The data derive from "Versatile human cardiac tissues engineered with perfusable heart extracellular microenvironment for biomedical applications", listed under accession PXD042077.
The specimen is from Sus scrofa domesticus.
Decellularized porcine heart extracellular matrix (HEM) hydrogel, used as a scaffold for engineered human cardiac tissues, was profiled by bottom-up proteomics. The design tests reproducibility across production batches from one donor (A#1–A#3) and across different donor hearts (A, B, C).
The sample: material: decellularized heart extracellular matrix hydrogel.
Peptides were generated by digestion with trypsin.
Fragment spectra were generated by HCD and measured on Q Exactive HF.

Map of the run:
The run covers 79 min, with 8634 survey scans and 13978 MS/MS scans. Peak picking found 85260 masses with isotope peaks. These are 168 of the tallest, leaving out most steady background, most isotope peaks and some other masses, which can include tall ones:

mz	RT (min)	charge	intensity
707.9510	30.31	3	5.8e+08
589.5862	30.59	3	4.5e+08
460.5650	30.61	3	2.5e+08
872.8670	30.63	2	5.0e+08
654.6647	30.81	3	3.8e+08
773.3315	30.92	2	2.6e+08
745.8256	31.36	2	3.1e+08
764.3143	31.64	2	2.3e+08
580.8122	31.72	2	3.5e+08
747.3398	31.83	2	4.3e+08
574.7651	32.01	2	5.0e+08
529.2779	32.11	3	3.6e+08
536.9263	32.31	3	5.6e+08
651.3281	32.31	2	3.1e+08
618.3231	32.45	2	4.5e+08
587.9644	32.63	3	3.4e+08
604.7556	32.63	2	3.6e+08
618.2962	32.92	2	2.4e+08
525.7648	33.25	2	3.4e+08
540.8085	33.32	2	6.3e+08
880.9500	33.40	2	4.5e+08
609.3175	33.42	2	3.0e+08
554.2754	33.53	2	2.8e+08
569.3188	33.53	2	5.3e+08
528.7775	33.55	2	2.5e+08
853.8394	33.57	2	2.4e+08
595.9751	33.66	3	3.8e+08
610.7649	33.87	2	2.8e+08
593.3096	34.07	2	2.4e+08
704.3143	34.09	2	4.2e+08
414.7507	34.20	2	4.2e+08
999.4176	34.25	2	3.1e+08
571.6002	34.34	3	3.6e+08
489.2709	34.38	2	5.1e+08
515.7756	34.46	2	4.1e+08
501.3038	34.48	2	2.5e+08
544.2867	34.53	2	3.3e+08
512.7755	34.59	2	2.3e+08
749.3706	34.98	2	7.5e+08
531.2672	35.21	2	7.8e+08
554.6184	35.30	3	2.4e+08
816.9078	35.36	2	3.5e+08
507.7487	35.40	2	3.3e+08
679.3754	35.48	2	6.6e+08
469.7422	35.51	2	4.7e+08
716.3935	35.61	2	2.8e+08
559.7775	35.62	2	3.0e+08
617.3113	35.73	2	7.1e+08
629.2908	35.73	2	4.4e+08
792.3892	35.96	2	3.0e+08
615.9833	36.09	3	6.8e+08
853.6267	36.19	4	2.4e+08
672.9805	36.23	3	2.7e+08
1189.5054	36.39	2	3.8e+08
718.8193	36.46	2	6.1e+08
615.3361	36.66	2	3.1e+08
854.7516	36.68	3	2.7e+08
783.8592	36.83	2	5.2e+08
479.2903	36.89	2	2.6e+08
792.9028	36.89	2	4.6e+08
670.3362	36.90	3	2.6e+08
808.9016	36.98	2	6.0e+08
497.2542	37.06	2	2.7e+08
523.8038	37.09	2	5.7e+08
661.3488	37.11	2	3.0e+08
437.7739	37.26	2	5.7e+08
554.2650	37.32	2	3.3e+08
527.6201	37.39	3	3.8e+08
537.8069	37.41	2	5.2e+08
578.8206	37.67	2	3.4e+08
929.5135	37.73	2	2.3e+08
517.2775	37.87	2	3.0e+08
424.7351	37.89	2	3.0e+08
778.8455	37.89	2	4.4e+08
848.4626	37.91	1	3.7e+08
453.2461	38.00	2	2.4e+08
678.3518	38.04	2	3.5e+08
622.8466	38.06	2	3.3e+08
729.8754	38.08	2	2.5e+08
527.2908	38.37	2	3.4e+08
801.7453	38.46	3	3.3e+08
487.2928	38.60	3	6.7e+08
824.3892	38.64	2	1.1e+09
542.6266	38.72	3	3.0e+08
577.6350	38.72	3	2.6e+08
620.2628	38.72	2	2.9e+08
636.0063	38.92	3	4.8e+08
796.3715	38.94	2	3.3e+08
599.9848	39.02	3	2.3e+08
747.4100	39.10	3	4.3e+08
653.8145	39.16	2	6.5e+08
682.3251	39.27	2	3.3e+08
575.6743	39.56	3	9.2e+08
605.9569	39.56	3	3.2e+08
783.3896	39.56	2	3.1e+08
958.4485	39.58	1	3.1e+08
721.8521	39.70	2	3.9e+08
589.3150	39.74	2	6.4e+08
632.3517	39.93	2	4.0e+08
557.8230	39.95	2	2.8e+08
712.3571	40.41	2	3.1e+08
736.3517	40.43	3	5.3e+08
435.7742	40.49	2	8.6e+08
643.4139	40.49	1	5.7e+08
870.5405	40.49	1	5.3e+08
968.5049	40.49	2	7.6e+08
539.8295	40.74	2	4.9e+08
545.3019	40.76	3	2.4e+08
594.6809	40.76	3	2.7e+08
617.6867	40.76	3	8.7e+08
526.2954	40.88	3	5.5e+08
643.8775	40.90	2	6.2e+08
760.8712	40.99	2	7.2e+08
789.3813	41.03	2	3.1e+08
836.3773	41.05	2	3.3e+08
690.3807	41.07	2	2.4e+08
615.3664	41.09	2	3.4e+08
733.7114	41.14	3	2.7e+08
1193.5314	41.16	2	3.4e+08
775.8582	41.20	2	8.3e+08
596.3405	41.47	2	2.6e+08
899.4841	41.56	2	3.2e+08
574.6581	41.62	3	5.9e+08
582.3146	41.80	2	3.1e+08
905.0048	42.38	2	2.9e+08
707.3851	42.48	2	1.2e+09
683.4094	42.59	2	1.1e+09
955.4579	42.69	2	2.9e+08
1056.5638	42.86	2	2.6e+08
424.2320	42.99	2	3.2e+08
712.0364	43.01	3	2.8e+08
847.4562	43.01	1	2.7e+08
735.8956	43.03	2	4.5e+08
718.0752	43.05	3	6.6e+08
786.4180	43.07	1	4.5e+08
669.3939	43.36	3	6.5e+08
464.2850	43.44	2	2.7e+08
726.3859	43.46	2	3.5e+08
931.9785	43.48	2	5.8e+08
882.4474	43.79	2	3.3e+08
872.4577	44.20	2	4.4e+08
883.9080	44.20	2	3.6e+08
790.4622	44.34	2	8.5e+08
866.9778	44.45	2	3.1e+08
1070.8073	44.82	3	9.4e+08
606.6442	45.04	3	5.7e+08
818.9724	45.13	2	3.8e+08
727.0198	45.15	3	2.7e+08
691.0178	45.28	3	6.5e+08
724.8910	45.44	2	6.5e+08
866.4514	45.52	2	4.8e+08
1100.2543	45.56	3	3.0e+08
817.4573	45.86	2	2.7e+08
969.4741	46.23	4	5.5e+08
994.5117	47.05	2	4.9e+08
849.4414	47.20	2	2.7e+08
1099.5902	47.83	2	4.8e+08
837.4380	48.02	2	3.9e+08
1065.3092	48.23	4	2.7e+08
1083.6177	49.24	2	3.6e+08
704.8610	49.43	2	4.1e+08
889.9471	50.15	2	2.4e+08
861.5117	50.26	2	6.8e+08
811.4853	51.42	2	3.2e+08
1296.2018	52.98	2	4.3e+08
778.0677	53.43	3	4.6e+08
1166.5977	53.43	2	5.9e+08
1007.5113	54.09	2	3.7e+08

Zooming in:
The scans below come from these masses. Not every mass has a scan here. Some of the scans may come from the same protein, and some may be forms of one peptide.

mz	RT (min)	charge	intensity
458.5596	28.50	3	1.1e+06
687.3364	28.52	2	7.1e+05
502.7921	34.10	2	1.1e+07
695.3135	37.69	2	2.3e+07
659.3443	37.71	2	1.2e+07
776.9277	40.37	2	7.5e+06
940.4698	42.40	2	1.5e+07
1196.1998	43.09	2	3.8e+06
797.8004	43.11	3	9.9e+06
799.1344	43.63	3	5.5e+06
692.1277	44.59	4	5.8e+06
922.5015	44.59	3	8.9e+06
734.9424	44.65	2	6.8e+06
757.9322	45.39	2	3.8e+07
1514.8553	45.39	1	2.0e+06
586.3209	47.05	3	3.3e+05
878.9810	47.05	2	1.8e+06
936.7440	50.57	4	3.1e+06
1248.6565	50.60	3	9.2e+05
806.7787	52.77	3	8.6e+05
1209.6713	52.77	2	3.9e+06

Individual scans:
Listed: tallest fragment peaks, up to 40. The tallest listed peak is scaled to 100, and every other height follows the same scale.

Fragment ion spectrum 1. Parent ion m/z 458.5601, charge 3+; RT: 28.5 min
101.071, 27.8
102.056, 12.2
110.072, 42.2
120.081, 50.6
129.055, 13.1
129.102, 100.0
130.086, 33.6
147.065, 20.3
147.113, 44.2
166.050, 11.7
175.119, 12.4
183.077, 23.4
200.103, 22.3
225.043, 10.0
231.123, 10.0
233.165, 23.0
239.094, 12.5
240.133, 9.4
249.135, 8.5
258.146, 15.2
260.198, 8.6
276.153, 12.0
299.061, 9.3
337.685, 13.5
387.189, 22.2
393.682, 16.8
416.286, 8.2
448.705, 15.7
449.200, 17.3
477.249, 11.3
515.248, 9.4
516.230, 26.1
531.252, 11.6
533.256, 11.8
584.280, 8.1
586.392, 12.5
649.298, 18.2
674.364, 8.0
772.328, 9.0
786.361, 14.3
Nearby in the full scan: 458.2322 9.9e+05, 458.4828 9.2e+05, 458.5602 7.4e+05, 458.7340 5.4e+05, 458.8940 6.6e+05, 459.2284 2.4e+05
Fragment annotation: y(1)-H2O = 129.102; imm F = 120.081; y(1) = 147.113; imm H = 110.072; y(1)-NH3 = 130.086; imm Q = 101.071; b(2)-NH3 = 183.077; b(2) = 200.103; y(6) = 649.298; y(8)-NH3²⁺ = 449.200; y(7)²⁺ = 393.682; y(8)-H2O²⁺ = 448.705; y(7) = 786.361; y(4) = 477.249
Best candidate: AQFIQHGDAC(cam)VK
Conf.: 90%
Not ruled out: n/a
Source protein: Complement C3 (C3, P01025)

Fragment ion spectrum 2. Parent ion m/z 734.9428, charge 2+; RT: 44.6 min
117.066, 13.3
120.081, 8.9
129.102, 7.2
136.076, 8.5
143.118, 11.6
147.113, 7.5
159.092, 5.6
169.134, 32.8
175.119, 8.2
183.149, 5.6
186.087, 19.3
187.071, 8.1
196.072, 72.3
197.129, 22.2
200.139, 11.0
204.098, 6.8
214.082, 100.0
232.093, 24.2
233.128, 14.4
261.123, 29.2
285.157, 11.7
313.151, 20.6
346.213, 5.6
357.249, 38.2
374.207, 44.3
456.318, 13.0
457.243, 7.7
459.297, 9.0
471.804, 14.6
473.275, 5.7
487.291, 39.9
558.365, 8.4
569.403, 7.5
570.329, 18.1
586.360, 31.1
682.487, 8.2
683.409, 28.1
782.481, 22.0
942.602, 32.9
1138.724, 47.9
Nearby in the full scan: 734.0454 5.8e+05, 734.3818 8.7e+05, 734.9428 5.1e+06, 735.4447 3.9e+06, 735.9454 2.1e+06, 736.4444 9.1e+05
Fragment annotation: b(2)-H2O = 214.082; y(10) = 1138.724; int(PYI) = 374.207; int(PYII) = 487.291; y(3) = 357.249; y(8) = 942.602; int(VP-CO) = 169.134; int(PYIIV) = 586.360; int(PY) = 261.123; int(PVPYII) = 683.409; b(2) = 232.093; int(VP) = 197.129; b(3)-H2O = 313.151; int(PVPYI) = 570.329; y(8)²⁺ = 471.804; int(PY-CO) = 233.128; a(1) = 117.066; y(4) = 456.318; imm Y = 136.076; y(6) = 682.487; int(PVPY) = 457.243; y(5) = 569.403; y(1) = 147.113; y(1)-H2O = 129.102; a(2) = 204.098; int(VPYI) = 473.275
Best candidate: (cam)-SSVPVPYIIVPLK
Conf.: 65%
Not ruled out: n/a
Source protein: Complement C3 (C3, P01025), if the peptide is right

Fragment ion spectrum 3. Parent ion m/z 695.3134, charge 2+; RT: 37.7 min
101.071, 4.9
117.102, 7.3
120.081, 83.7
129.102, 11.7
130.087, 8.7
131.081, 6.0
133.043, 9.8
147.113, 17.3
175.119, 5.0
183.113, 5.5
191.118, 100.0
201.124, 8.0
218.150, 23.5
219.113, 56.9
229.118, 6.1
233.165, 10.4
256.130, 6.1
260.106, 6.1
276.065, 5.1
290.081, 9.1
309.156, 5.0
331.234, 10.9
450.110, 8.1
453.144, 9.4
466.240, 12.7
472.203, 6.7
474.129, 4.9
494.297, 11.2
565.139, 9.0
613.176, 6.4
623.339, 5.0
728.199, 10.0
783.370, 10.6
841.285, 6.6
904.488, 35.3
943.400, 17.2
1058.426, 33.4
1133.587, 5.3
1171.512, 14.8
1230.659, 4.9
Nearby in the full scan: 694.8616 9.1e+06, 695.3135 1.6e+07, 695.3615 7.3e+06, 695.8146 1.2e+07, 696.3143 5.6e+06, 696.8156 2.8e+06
Fragment annotation: a(2) = 191.118; imm F = 120.081; b(2) = 219.113; y(8) = 1058.426; y(2) = 218.150; y(1) = 147.113; y(7) = 943.400; y(9) = 1171.512; y(1)-H2O = 129.102; y(4) = 494.297; y(3) = 331.234; y(6) = 783.370; imm C(cam) = 133.043; int(C(cam)EY) = 453.144; int(C(cam)E) = 290.081; int(DC(cam)C(cam)E) = 565.139; y(1)-NH3 = 130.087; int(C(cam)C(cam)E) = 450.110; y(2)-NH3 = 201.124; y(7)²⁺ = 472.203; int(C(cam)C(cam)EY) = 613.176; int(LD) = 229.118; int(DC(cam)) = 276.065; y(5) = 623.339
Best candidate: AFLDC(cam)C(cam)EYIAK
Conf.: 99%
Not ruled out: n/a
Source protein: Complement C3 (C3, P01025)

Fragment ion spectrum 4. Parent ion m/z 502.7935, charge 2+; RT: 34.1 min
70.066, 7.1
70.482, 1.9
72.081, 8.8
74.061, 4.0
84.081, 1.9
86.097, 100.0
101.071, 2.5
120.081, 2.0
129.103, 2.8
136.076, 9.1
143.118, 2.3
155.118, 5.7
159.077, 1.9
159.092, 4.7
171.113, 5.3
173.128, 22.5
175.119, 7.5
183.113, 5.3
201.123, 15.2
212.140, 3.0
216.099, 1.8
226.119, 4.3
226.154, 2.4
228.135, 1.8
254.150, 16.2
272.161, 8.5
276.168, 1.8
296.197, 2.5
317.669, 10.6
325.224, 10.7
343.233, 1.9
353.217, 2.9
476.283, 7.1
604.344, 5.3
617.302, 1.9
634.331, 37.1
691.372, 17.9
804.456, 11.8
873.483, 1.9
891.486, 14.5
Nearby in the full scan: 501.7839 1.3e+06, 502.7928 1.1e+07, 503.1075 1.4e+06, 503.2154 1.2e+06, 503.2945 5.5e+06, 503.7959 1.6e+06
Fragment annotation: imm L/I = 86.097; a(2) = 173.128; y(6) = 691.372; b(2) = 201.123; y(8) = 891.486; y(7) = 804.456; y(1) = 175.119; y(4) = 476.283; b(2)-H2O = 183.113; y(5) = 604.344; imm T = 74.061; imm Q = 101.071; b(3)-H2O = 296.197; y(8)-H2O = 873.483; int(SQ) = 216.099; y(2) = 276.168
Best candidate: ISLSQSLTR
Conf.: 90%
Not ruled out: n/a
Source protein: Complement C3 (C3, P01025)

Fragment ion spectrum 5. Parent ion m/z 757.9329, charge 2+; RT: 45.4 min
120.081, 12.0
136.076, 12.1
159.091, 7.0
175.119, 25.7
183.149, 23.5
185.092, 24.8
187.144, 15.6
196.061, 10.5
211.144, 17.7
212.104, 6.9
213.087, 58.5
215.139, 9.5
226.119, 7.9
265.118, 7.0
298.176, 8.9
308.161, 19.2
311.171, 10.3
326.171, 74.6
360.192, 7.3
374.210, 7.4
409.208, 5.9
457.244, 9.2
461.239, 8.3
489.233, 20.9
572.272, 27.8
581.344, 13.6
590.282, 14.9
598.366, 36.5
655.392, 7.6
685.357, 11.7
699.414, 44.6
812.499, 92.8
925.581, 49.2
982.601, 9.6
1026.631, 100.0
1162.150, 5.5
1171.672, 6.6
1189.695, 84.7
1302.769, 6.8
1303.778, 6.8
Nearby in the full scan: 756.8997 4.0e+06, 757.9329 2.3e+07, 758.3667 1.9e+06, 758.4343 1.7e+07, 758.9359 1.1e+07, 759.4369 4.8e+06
Fragment annotation: y(9) = 1026.631; y(7) = 812.499; y(10) = 1189.695; b(3) = 326.171; b(2) = 213.087; y(8) = 925.581; y(6) = 699.414; y(5) = 598.366; b(5)-H2O = 572.272; y(1) = 175.119; a(2) = 185.092; int(PI-CO) = 183.149; b(4) = 489.233; b(3)-H2O = 308.161; int(PI) = 211.144; int(TI-CO) = 187.144; b(5) = 590.282; y(5)-NH3 = 581.344; imm Y = 136.076; b(6)-H2O = 685.357; int(PNV) = 311.171; int(TI) = 215.139; a(3) = 298.176; a(4) = 461.239; int(PIY) = 374.210; int(YT) = 265.118; int(PN) = 212.104; y(11) isotope = 1303.778; y(11) = 1302.769; y(10)-H2O = 1171.672
Best candidate: DPIYTIITPNVLR
Conf.: 99%
Not ruled out: n/a
Source protein: Complement C3 (C3, P01025)

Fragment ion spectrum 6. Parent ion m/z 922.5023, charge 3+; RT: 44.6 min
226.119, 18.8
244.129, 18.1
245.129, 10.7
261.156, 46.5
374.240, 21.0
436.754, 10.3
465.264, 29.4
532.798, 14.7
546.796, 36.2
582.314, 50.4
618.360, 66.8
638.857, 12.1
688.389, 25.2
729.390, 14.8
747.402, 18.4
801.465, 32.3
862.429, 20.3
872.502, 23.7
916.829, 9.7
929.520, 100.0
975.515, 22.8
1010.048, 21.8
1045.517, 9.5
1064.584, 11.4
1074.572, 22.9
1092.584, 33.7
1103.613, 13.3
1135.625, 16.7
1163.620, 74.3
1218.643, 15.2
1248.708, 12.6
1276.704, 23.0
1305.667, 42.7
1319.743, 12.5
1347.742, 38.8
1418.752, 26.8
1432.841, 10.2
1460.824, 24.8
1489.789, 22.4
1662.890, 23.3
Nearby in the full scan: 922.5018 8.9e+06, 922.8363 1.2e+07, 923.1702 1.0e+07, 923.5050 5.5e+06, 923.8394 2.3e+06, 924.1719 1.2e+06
Fragment annotation: b(9) = 929.520; b(11) = 1163.620; y(5) = 618.360; b(11)²⁺ = 582.314; y(2) = 261.156; y(11) = 1305.667; b(13) = 1347.742; b(10)²⁺ = 546.796; b(10) = 1092.584; b(7) = 801.465; b(9)²⁺ = 465.264; y(12) = 1418.752; b(14) = 1460.824; b(8) = 872.502; b(16) = 1662.890; b(12) = 1276.704; b(20)²⁺ = 1074.572; y(8) = 975.515; y(13) = 1489.789; b(19)²⁺ = 1010.048; y(3) = 374.240; y(7) = 862.429; y(6) = 747.402; y(2)-NH3 = 244.129; a(11) = 1135.625; y(10) = 1218.643; y(6)-H2O = 729.390; y(9) = 1103.613; a(12) = 1248.708; a(13) = 1319.743; b(12)²⁺ = 638.857; a(10) = 1064.584; int(PF) = 245.129; b(8)²⁺ = 436.754; precursor-NH3³⁺ = 916.829
Best candidate: RPYTVAIAGYALALSDKLDEPFLNK
Conf.: 99%
Not ruled out: n/a
Source protein: Complement C3 (C3, P01025)

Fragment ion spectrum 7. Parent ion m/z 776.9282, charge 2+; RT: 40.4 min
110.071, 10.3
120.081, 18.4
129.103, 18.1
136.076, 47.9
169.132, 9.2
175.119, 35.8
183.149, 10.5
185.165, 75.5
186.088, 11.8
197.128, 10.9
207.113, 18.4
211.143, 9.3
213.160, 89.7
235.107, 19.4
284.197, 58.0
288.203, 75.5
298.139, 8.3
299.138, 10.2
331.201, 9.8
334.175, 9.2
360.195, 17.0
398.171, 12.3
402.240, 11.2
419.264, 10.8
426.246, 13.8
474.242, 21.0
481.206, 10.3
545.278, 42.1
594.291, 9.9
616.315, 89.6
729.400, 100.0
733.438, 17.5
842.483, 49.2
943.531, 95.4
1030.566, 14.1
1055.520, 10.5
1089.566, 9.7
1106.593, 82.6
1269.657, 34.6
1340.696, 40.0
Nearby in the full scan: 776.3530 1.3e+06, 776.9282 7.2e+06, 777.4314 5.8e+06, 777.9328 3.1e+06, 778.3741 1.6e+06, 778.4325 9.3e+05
Fragment annotation: y(7) = 729.400; y(9) = 943.531; b(2) = 213.160; y(6) = 616.315; y(10) = 1106.593; a(2) = 185.165; b(3) = 284.197; y(8) = 842.483; imm Y = 136.076; y(5) = 545.278; y(12) = 1340.696; y(1) = 175.119; y(11) = 1269.657; y(4) = 474.242; int(AY) = 235.107; int(AY-CO) = 207.113; y(3) = 360.195; int(AYY) = 398.171; int(AN) = 186.088; y(10)-NH3 = 1089.566; int(VAY) = 334.175
Best candidate: LVAYYTLIAANGQR
Conf.: 99%
Not ruled out: n/a
Source protein: Complement C3 (C3, P01025)

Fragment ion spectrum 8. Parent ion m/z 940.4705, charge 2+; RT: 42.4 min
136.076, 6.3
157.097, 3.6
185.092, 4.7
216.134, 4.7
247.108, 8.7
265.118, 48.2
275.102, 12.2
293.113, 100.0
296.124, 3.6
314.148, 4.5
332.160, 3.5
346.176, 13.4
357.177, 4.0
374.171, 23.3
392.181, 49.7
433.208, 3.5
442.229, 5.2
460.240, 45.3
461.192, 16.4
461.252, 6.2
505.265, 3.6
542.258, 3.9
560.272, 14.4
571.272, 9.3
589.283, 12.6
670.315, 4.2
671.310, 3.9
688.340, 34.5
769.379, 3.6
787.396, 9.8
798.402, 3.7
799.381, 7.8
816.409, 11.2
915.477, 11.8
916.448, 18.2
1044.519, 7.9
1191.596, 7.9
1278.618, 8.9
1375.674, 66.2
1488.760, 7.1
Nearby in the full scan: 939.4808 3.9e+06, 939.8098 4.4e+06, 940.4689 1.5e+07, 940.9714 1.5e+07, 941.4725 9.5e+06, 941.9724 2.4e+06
Fragment annotation: b(2) = 293.113; y(12) = 1375.674; b(3) = 392.181; a(2) = 265.118; y(4) = 460.240; b(3)-H2O = 374.171; int(PSFEV) = 560.272; y(5) = 589.283; b(2)-H2O = 275.102; y(8) = 915.477; y(7) = 816.409; y(5)-H2O = 571.272; y(11) = 1278.618; y(9) = 1044.519; y(10) = 1191.596; y(7)-NH3 = 799.381; y(13) = 1488.760; imm Y = 136.076; y(4)-H2O = 442.229; int(PS) = 185.092; int(PSF-H2O) = 314.148; int(EVQ) = 357.177; y(7)-H2O = 798.402; int(PS-CO) = 157.097; b(4) = 505.265; int(PSF) = 332.160
Best candidate: EYVLPSFEVQVEPSEK
Conf.: 99%
Not ruled out: n/a
Source protein: Complement C3 (C3, P01025)

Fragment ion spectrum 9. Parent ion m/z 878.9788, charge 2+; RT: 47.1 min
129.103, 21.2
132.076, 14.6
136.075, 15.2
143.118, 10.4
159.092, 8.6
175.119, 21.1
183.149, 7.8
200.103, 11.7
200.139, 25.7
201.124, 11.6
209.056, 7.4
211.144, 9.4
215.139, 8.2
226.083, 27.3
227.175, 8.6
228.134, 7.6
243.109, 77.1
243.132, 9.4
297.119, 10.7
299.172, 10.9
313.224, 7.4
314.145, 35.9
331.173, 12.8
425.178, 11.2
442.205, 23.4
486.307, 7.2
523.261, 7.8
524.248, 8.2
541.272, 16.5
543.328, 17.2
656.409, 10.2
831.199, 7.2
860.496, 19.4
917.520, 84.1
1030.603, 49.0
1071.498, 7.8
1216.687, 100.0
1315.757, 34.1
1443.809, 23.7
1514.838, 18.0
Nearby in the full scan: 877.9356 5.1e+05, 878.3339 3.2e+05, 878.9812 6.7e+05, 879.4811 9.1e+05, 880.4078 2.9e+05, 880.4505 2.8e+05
Fragment annotation: y(11) = 1216.687; y(9) = 917.520; b(2) = 243.109; y(10) = 1030.603; b(3) = 314.145; y(12) = 1315.757; b(2)-NH3 = 226.083; int(QV-CO) = 200.139; y(13) = 1443.809; b(4) = 442.205; y(1) = 175.119; y(8) = 860.496; y(14) = 1514.838; y(5) = 543.328; b(5) = 541.272; int(QA) = 200.103; b(4)-NH3 = 425.178; int(AQV) = 299.172; b(3)-NH3 = 297.119; y(6) = 656.409; int(PL) = 211.144; imm W = 159.092; b(5)-NH3 = 524.248; int(LT) = 215.139; int(PL-CO) = 183.149; b(5)-H2O = 523.261; int(QV) = 228.134; y(4) = 486.307
Best candidate: NQAQVWIGGFLGPLTR
Conf.: 99%
Not ruled out: n/a
Source protein: C-type lectin domain-containing protein (LOC110255185, I3LEF9)

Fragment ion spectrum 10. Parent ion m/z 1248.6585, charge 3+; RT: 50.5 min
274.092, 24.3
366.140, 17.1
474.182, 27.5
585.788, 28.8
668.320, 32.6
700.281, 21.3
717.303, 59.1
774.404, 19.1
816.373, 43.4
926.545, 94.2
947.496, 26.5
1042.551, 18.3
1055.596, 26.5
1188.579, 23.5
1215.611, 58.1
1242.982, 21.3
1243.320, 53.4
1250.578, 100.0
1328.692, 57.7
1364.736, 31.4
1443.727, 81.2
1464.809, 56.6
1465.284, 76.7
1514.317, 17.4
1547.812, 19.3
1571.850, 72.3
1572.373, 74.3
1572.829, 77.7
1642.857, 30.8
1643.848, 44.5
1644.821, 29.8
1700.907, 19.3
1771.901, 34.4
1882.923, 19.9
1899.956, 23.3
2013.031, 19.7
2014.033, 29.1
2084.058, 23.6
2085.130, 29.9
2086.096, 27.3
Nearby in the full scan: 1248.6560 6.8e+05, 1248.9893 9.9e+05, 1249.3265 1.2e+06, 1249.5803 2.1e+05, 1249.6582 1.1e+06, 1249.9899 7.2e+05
Fragment annotation: y(8) = 926.545; y(12) = 1443.727; y(13) = 1571.850; b(6) = 717.303; y(10) = 1215.611; y(11) = 1328.692; y(26)²⁺ = 1464.809; precursor-NH3³⁺ isotope = 1243.320; b(15)-NH3 = 1643.848; b(7) = 816.373; y(15) = 1771.901; b(12)²⁺ = 668.320; y(24)²⁺ = 1364.736; y(14) = 1642.857; y(17) isotope = 2014.033; b(11)-H2O²⁺ = 585.788; b(4) = 474.182; y(9) = 1055.596; y(18) = 2084.058; b(11) = 1188.579; y(16) = 1899.956; b(6)-NH3 = 700.281; precursor-NH3³⁺ = 1242.982; y(16)-NH3 = 1882.923; y(17) = 2013.031; b(14) = 1547.812; b(14)²⁺ = 774.404; y(18)²⁺ = 1042.551; y(27)²⁺ = 1514.317
Best candidate: NTEEKDVSLTAFVLIALQEAKDIC(cam)EPQVNSLLR
Conf.: 99%
Not ruled out: n/a
Source protein: Complement C3 (C3, P01025)

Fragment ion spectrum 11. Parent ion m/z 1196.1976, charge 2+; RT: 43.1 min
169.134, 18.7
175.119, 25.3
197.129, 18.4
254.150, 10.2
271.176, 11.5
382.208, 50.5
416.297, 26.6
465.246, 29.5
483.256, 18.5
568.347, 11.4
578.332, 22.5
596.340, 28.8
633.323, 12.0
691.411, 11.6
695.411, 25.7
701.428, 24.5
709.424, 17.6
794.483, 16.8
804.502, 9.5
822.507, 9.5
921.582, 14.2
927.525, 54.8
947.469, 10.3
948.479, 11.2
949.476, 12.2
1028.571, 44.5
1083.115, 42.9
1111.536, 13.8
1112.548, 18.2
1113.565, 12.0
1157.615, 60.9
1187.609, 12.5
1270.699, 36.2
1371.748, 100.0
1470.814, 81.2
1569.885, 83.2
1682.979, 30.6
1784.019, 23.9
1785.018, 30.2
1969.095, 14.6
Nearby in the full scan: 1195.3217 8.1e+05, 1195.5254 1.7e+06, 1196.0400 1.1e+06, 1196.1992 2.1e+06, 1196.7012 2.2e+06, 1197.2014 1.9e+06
Fragment annotation: y(12) = 1371.748; y(14) = 1569.885; y(13) = 1470.814; y(10) = 1157.615; y(8) = 927.525; int(PVGQ) = 382.208; y(9) = 1028.571; y(20)²⁺ = 1083.115; y(11) = 1270.699; y(15) = 1682.979; y(16) isotope = 1785.018; int(PVGQTI) = 596.340; y(3) = 416.297; y(1) = 175.119; y(6) = 701.428; y(16) = 1784.019; int(PV-CO) = 169.134; int(PVGQT) = 483.256; int(PV) = 197.129; b(7) = 709.424; y(18) = 1969.095; b(9) = 921.582; b(7)-H2O = 691.411; int(PVG) = 254.150; b(8)-H2O = 804.502; b(8) = 822.507
Best candidate: LLPVGQTIVVTIETPEGIDIKR
Conf.: 99%
Not ruled out: n/a
Source protein: Complement C3 (C3, P01025)

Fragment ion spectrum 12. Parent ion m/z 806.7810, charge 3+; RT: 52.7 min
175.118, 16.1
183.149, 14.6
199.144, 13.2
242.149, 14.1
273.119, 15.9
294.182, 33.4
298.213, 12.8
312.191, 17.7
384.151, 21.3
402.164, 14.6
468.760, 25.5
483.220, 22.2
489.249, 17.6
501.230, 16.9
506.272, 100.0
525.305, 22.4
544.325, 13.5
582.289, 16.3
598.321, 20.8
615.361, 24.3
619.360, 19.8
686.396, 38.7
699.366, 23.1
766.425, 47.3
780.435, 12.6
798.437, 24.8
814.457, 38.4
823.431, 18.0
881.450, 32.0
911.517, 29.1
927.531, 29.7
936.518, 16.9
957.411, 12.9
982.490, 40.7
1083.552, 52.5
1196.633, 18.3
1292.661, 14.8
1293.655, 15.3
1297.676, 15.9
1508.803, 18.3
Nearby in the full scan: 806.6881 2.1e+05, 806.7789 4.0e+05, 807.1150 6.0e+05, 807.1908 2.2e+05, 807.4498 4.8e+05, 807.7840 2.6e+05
Fragment annotation: y(4) = 506.272; y(9) = 1083.552; y(6) = 766.425; y(8) = 982.490; int(PLT-H2O) = 294.182; y(7) = 881.450; b(9) = 911.517; b(8) = 798.437; b(7) = 699.366; b(5)-H2O = 483.220; b(4)-H2O = 384.151; y(5) = 619.360; y(10) = 1196.633; int(PLT) = 312.191; y(4)-NH3 = 489.249; b(5) = 501.230; b(6)-H2O = 582.289; y(1) = 175.118; y(11) = 1297.676; int(SGQ) = 273.119; b(4) = 402.164; int(VV) = 199.144; int(VVV) = 298.213
Best candidate: ESGQVVVVLPLTITTDFIPSFR
Conf.: 99%
Not ruled out: n/a
Source protein: Complement C3 (C3, P01025)

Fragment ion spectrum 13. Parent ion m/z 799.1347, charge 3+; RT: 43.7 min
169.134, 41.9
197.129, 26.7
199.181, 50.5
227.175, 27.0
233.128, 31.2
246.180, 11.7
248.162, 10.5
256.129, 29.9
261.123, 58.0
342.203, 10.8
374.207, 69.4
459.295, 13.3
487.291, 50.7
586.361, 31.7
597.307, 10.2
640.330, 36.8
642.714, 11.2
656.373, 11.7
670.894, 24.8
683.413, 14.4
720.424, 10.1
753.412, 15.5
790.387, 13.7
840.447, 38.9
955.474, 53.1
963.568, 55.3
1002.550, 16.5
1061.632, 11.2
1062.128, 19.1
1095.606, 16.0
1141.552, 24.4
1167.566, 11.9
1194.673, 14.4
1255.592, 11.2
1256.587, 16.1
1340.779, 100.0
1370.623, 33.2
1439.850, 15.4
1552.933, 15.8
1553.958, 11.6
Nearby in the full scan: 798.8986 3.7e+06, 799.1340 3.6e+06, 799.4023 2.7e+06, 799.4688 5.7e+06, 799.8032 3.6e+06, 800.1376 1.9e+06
Fragment annotation: y(12) = 1340.779; int(PYI) = 374.207; y(17)²⁺ = 963.568; int(PYII) = 487.291; int(PYIIV) = 586.361; b(3)-H2O = 256.129; y(12)²⁺ = 670.894; y(19)²⁺ isotope = 1062.128; y(9) = 1002.550; y(14) = 1552.933; y(13) = 1439.850; int(PVPYII) = 683.413; y(2) = 246.180; y(19)²⁺ = 1061.632; y(13)²⁺ = 720.424
Best candidate: SSVPVPYIIVPLKTGLQEVEVK
Conf.: 90%
Not ruled out: n/a
Source protein: Complement C3 (C3, P01025)
Likely interfering peptide: LLDNWDSLGSTFTK (2+), giving b(2) = 227.175; y(2) = 248.162; b(3) = 342.203; y(6) = 640.330; y(7) = 753.412; y(8) = 840.447; y(9) = 955.474; y(10) = 1141.552; y(11) = 1255.592; y(12) = 1370.623

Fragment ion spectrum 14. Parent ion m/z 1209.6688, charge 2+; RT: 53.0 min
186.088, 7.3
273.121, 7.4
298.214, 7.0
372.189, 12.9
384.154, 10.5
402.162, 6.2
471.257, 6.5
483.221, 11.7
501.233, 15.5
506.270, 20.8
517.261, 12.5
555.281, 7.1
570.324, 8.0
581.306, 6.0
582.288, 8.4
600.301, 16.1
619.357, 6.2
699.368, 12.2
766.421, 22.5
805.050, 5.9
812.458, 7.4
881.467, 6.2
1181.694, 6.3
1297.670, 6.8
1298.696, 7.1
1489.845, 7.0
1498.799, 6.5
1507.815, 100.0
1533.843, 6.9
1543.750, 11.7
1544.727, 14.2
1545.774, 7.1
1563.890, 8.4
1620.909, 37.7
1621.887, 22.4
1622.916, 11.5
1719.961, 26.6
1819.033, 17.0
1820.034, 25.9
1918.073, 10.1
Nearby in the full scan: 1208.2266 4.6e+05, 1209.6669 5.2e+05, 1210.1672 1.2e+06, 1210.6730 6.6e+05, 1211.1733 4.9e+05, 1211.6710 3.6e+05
Same neutral mass as scan 12, in a different charge state and at about the same time. The peaks in common include scan 12's b(4), b(5), b(7), y(4), y(5), y(6), y(7) and y(11).
Fragment annotation: y(13) = 1507.815; y(14) = 1620.909; y(15) = 1719.961; y(16) isotope = 1820.034; y(6) = 766.421; y(4) = 506.270; y(16) = 1819.033; b(6) = 600.301; b(5) = 501.233; int(SGQV) = 372.189; b(7) = 699.368; b(5)-H2O = 483.221; b(4)-H2O = 384.154; y(17) = 1918.073; b(6)-H2O = 582.288; int(SGQ) = 273.121; int(GQ) = 186.088; int(VVV) = 298.214; y(11) = 1297.670; y(5) = 619.357; y(7) = 881.467; b(4) = 402.162
Best candidate: ESGQVVVVLPLTITTDFIPSFR
Conf.: 99%
Not ruled out: n/a
Source protein: Complement C3 (C3, P01025)

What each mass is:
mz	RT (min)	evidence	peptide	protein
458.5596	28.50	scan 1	AQFIQHGDAC(cam)VK	C3
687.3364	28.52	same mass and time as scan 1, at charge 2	AQFIQHGDAC(cam)VK	C3
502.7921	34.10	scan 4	ISLSQSLTR	C3
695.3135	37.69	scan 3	AFLDC(cam)C(cam)EYIAK	C3
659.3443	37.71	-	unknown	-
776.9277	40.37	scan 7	LVAYYTLIAANGQR	C3
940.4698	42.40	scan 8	EYVLPSFEVQVEPSEK	C3
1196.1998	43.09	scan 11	LLPVGQTIVVTIETPEGIDIKR	C3
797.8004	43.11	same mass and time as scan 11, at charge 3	LLPVGQTIVVTIETPEGIDIKR	C3
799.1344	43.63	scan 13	SSVPVPYIIVPLKTGLQEVEVK	C3
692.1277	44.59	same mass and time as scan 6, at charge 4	RPYTVAIAGYALALSDKLDEPFLNK	C3
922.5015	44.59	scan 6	RPYTVAIAGYALALSDKLDEPFLNK	C3
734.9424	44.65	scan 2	(cam)-SSVPVPYIIVPLK (uncertain)	C3, if the peptide is right
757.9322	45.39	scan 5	DPIYTIITPNVLR	C3
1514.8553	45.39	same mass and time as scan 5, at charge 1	DPIYTIITPNVLR	C3
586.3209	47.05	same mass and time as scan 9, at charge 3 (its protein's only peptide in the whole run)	NQAQVWIGGFLGPLTR	C-type lectin domain-containing protein (I3LEF9) (rests on one peptide)
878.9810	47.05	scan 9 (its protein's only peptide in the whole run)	NQAQVWIGGFLGPLTR	C-type lectin domain-containing protein (I3LEF9) (rests on one peptide)
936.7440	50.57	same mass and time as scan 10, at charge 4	NTEEKDVSLTAFVLIALQEAKDIC(cam)EPQVNSLLR	C3
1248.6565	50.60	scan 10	NTEEKDVSLTAFVLIALQEAKDIC(cam)EPQVNSLLR	C3
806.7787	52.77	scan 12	ESGQVVVVLPLTITTDFIPSFR	C3
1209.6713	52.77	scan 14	ESGQVVVVLPLTITTDFIPSFR	C3

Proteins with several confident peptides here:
- Scans 1, 3, 4, 5, 6, 7, 8, 10, 11, 12, 13 and 14: 11 peptides of Complement C3 (C3, P01025). These scans cover residues 23-35, 155-176, 225-240, 281-289, 507-542, 709-731, 890-911, 1133-1165 and 1183-1207 of its 1661 residues. Scan 2 may belong here too.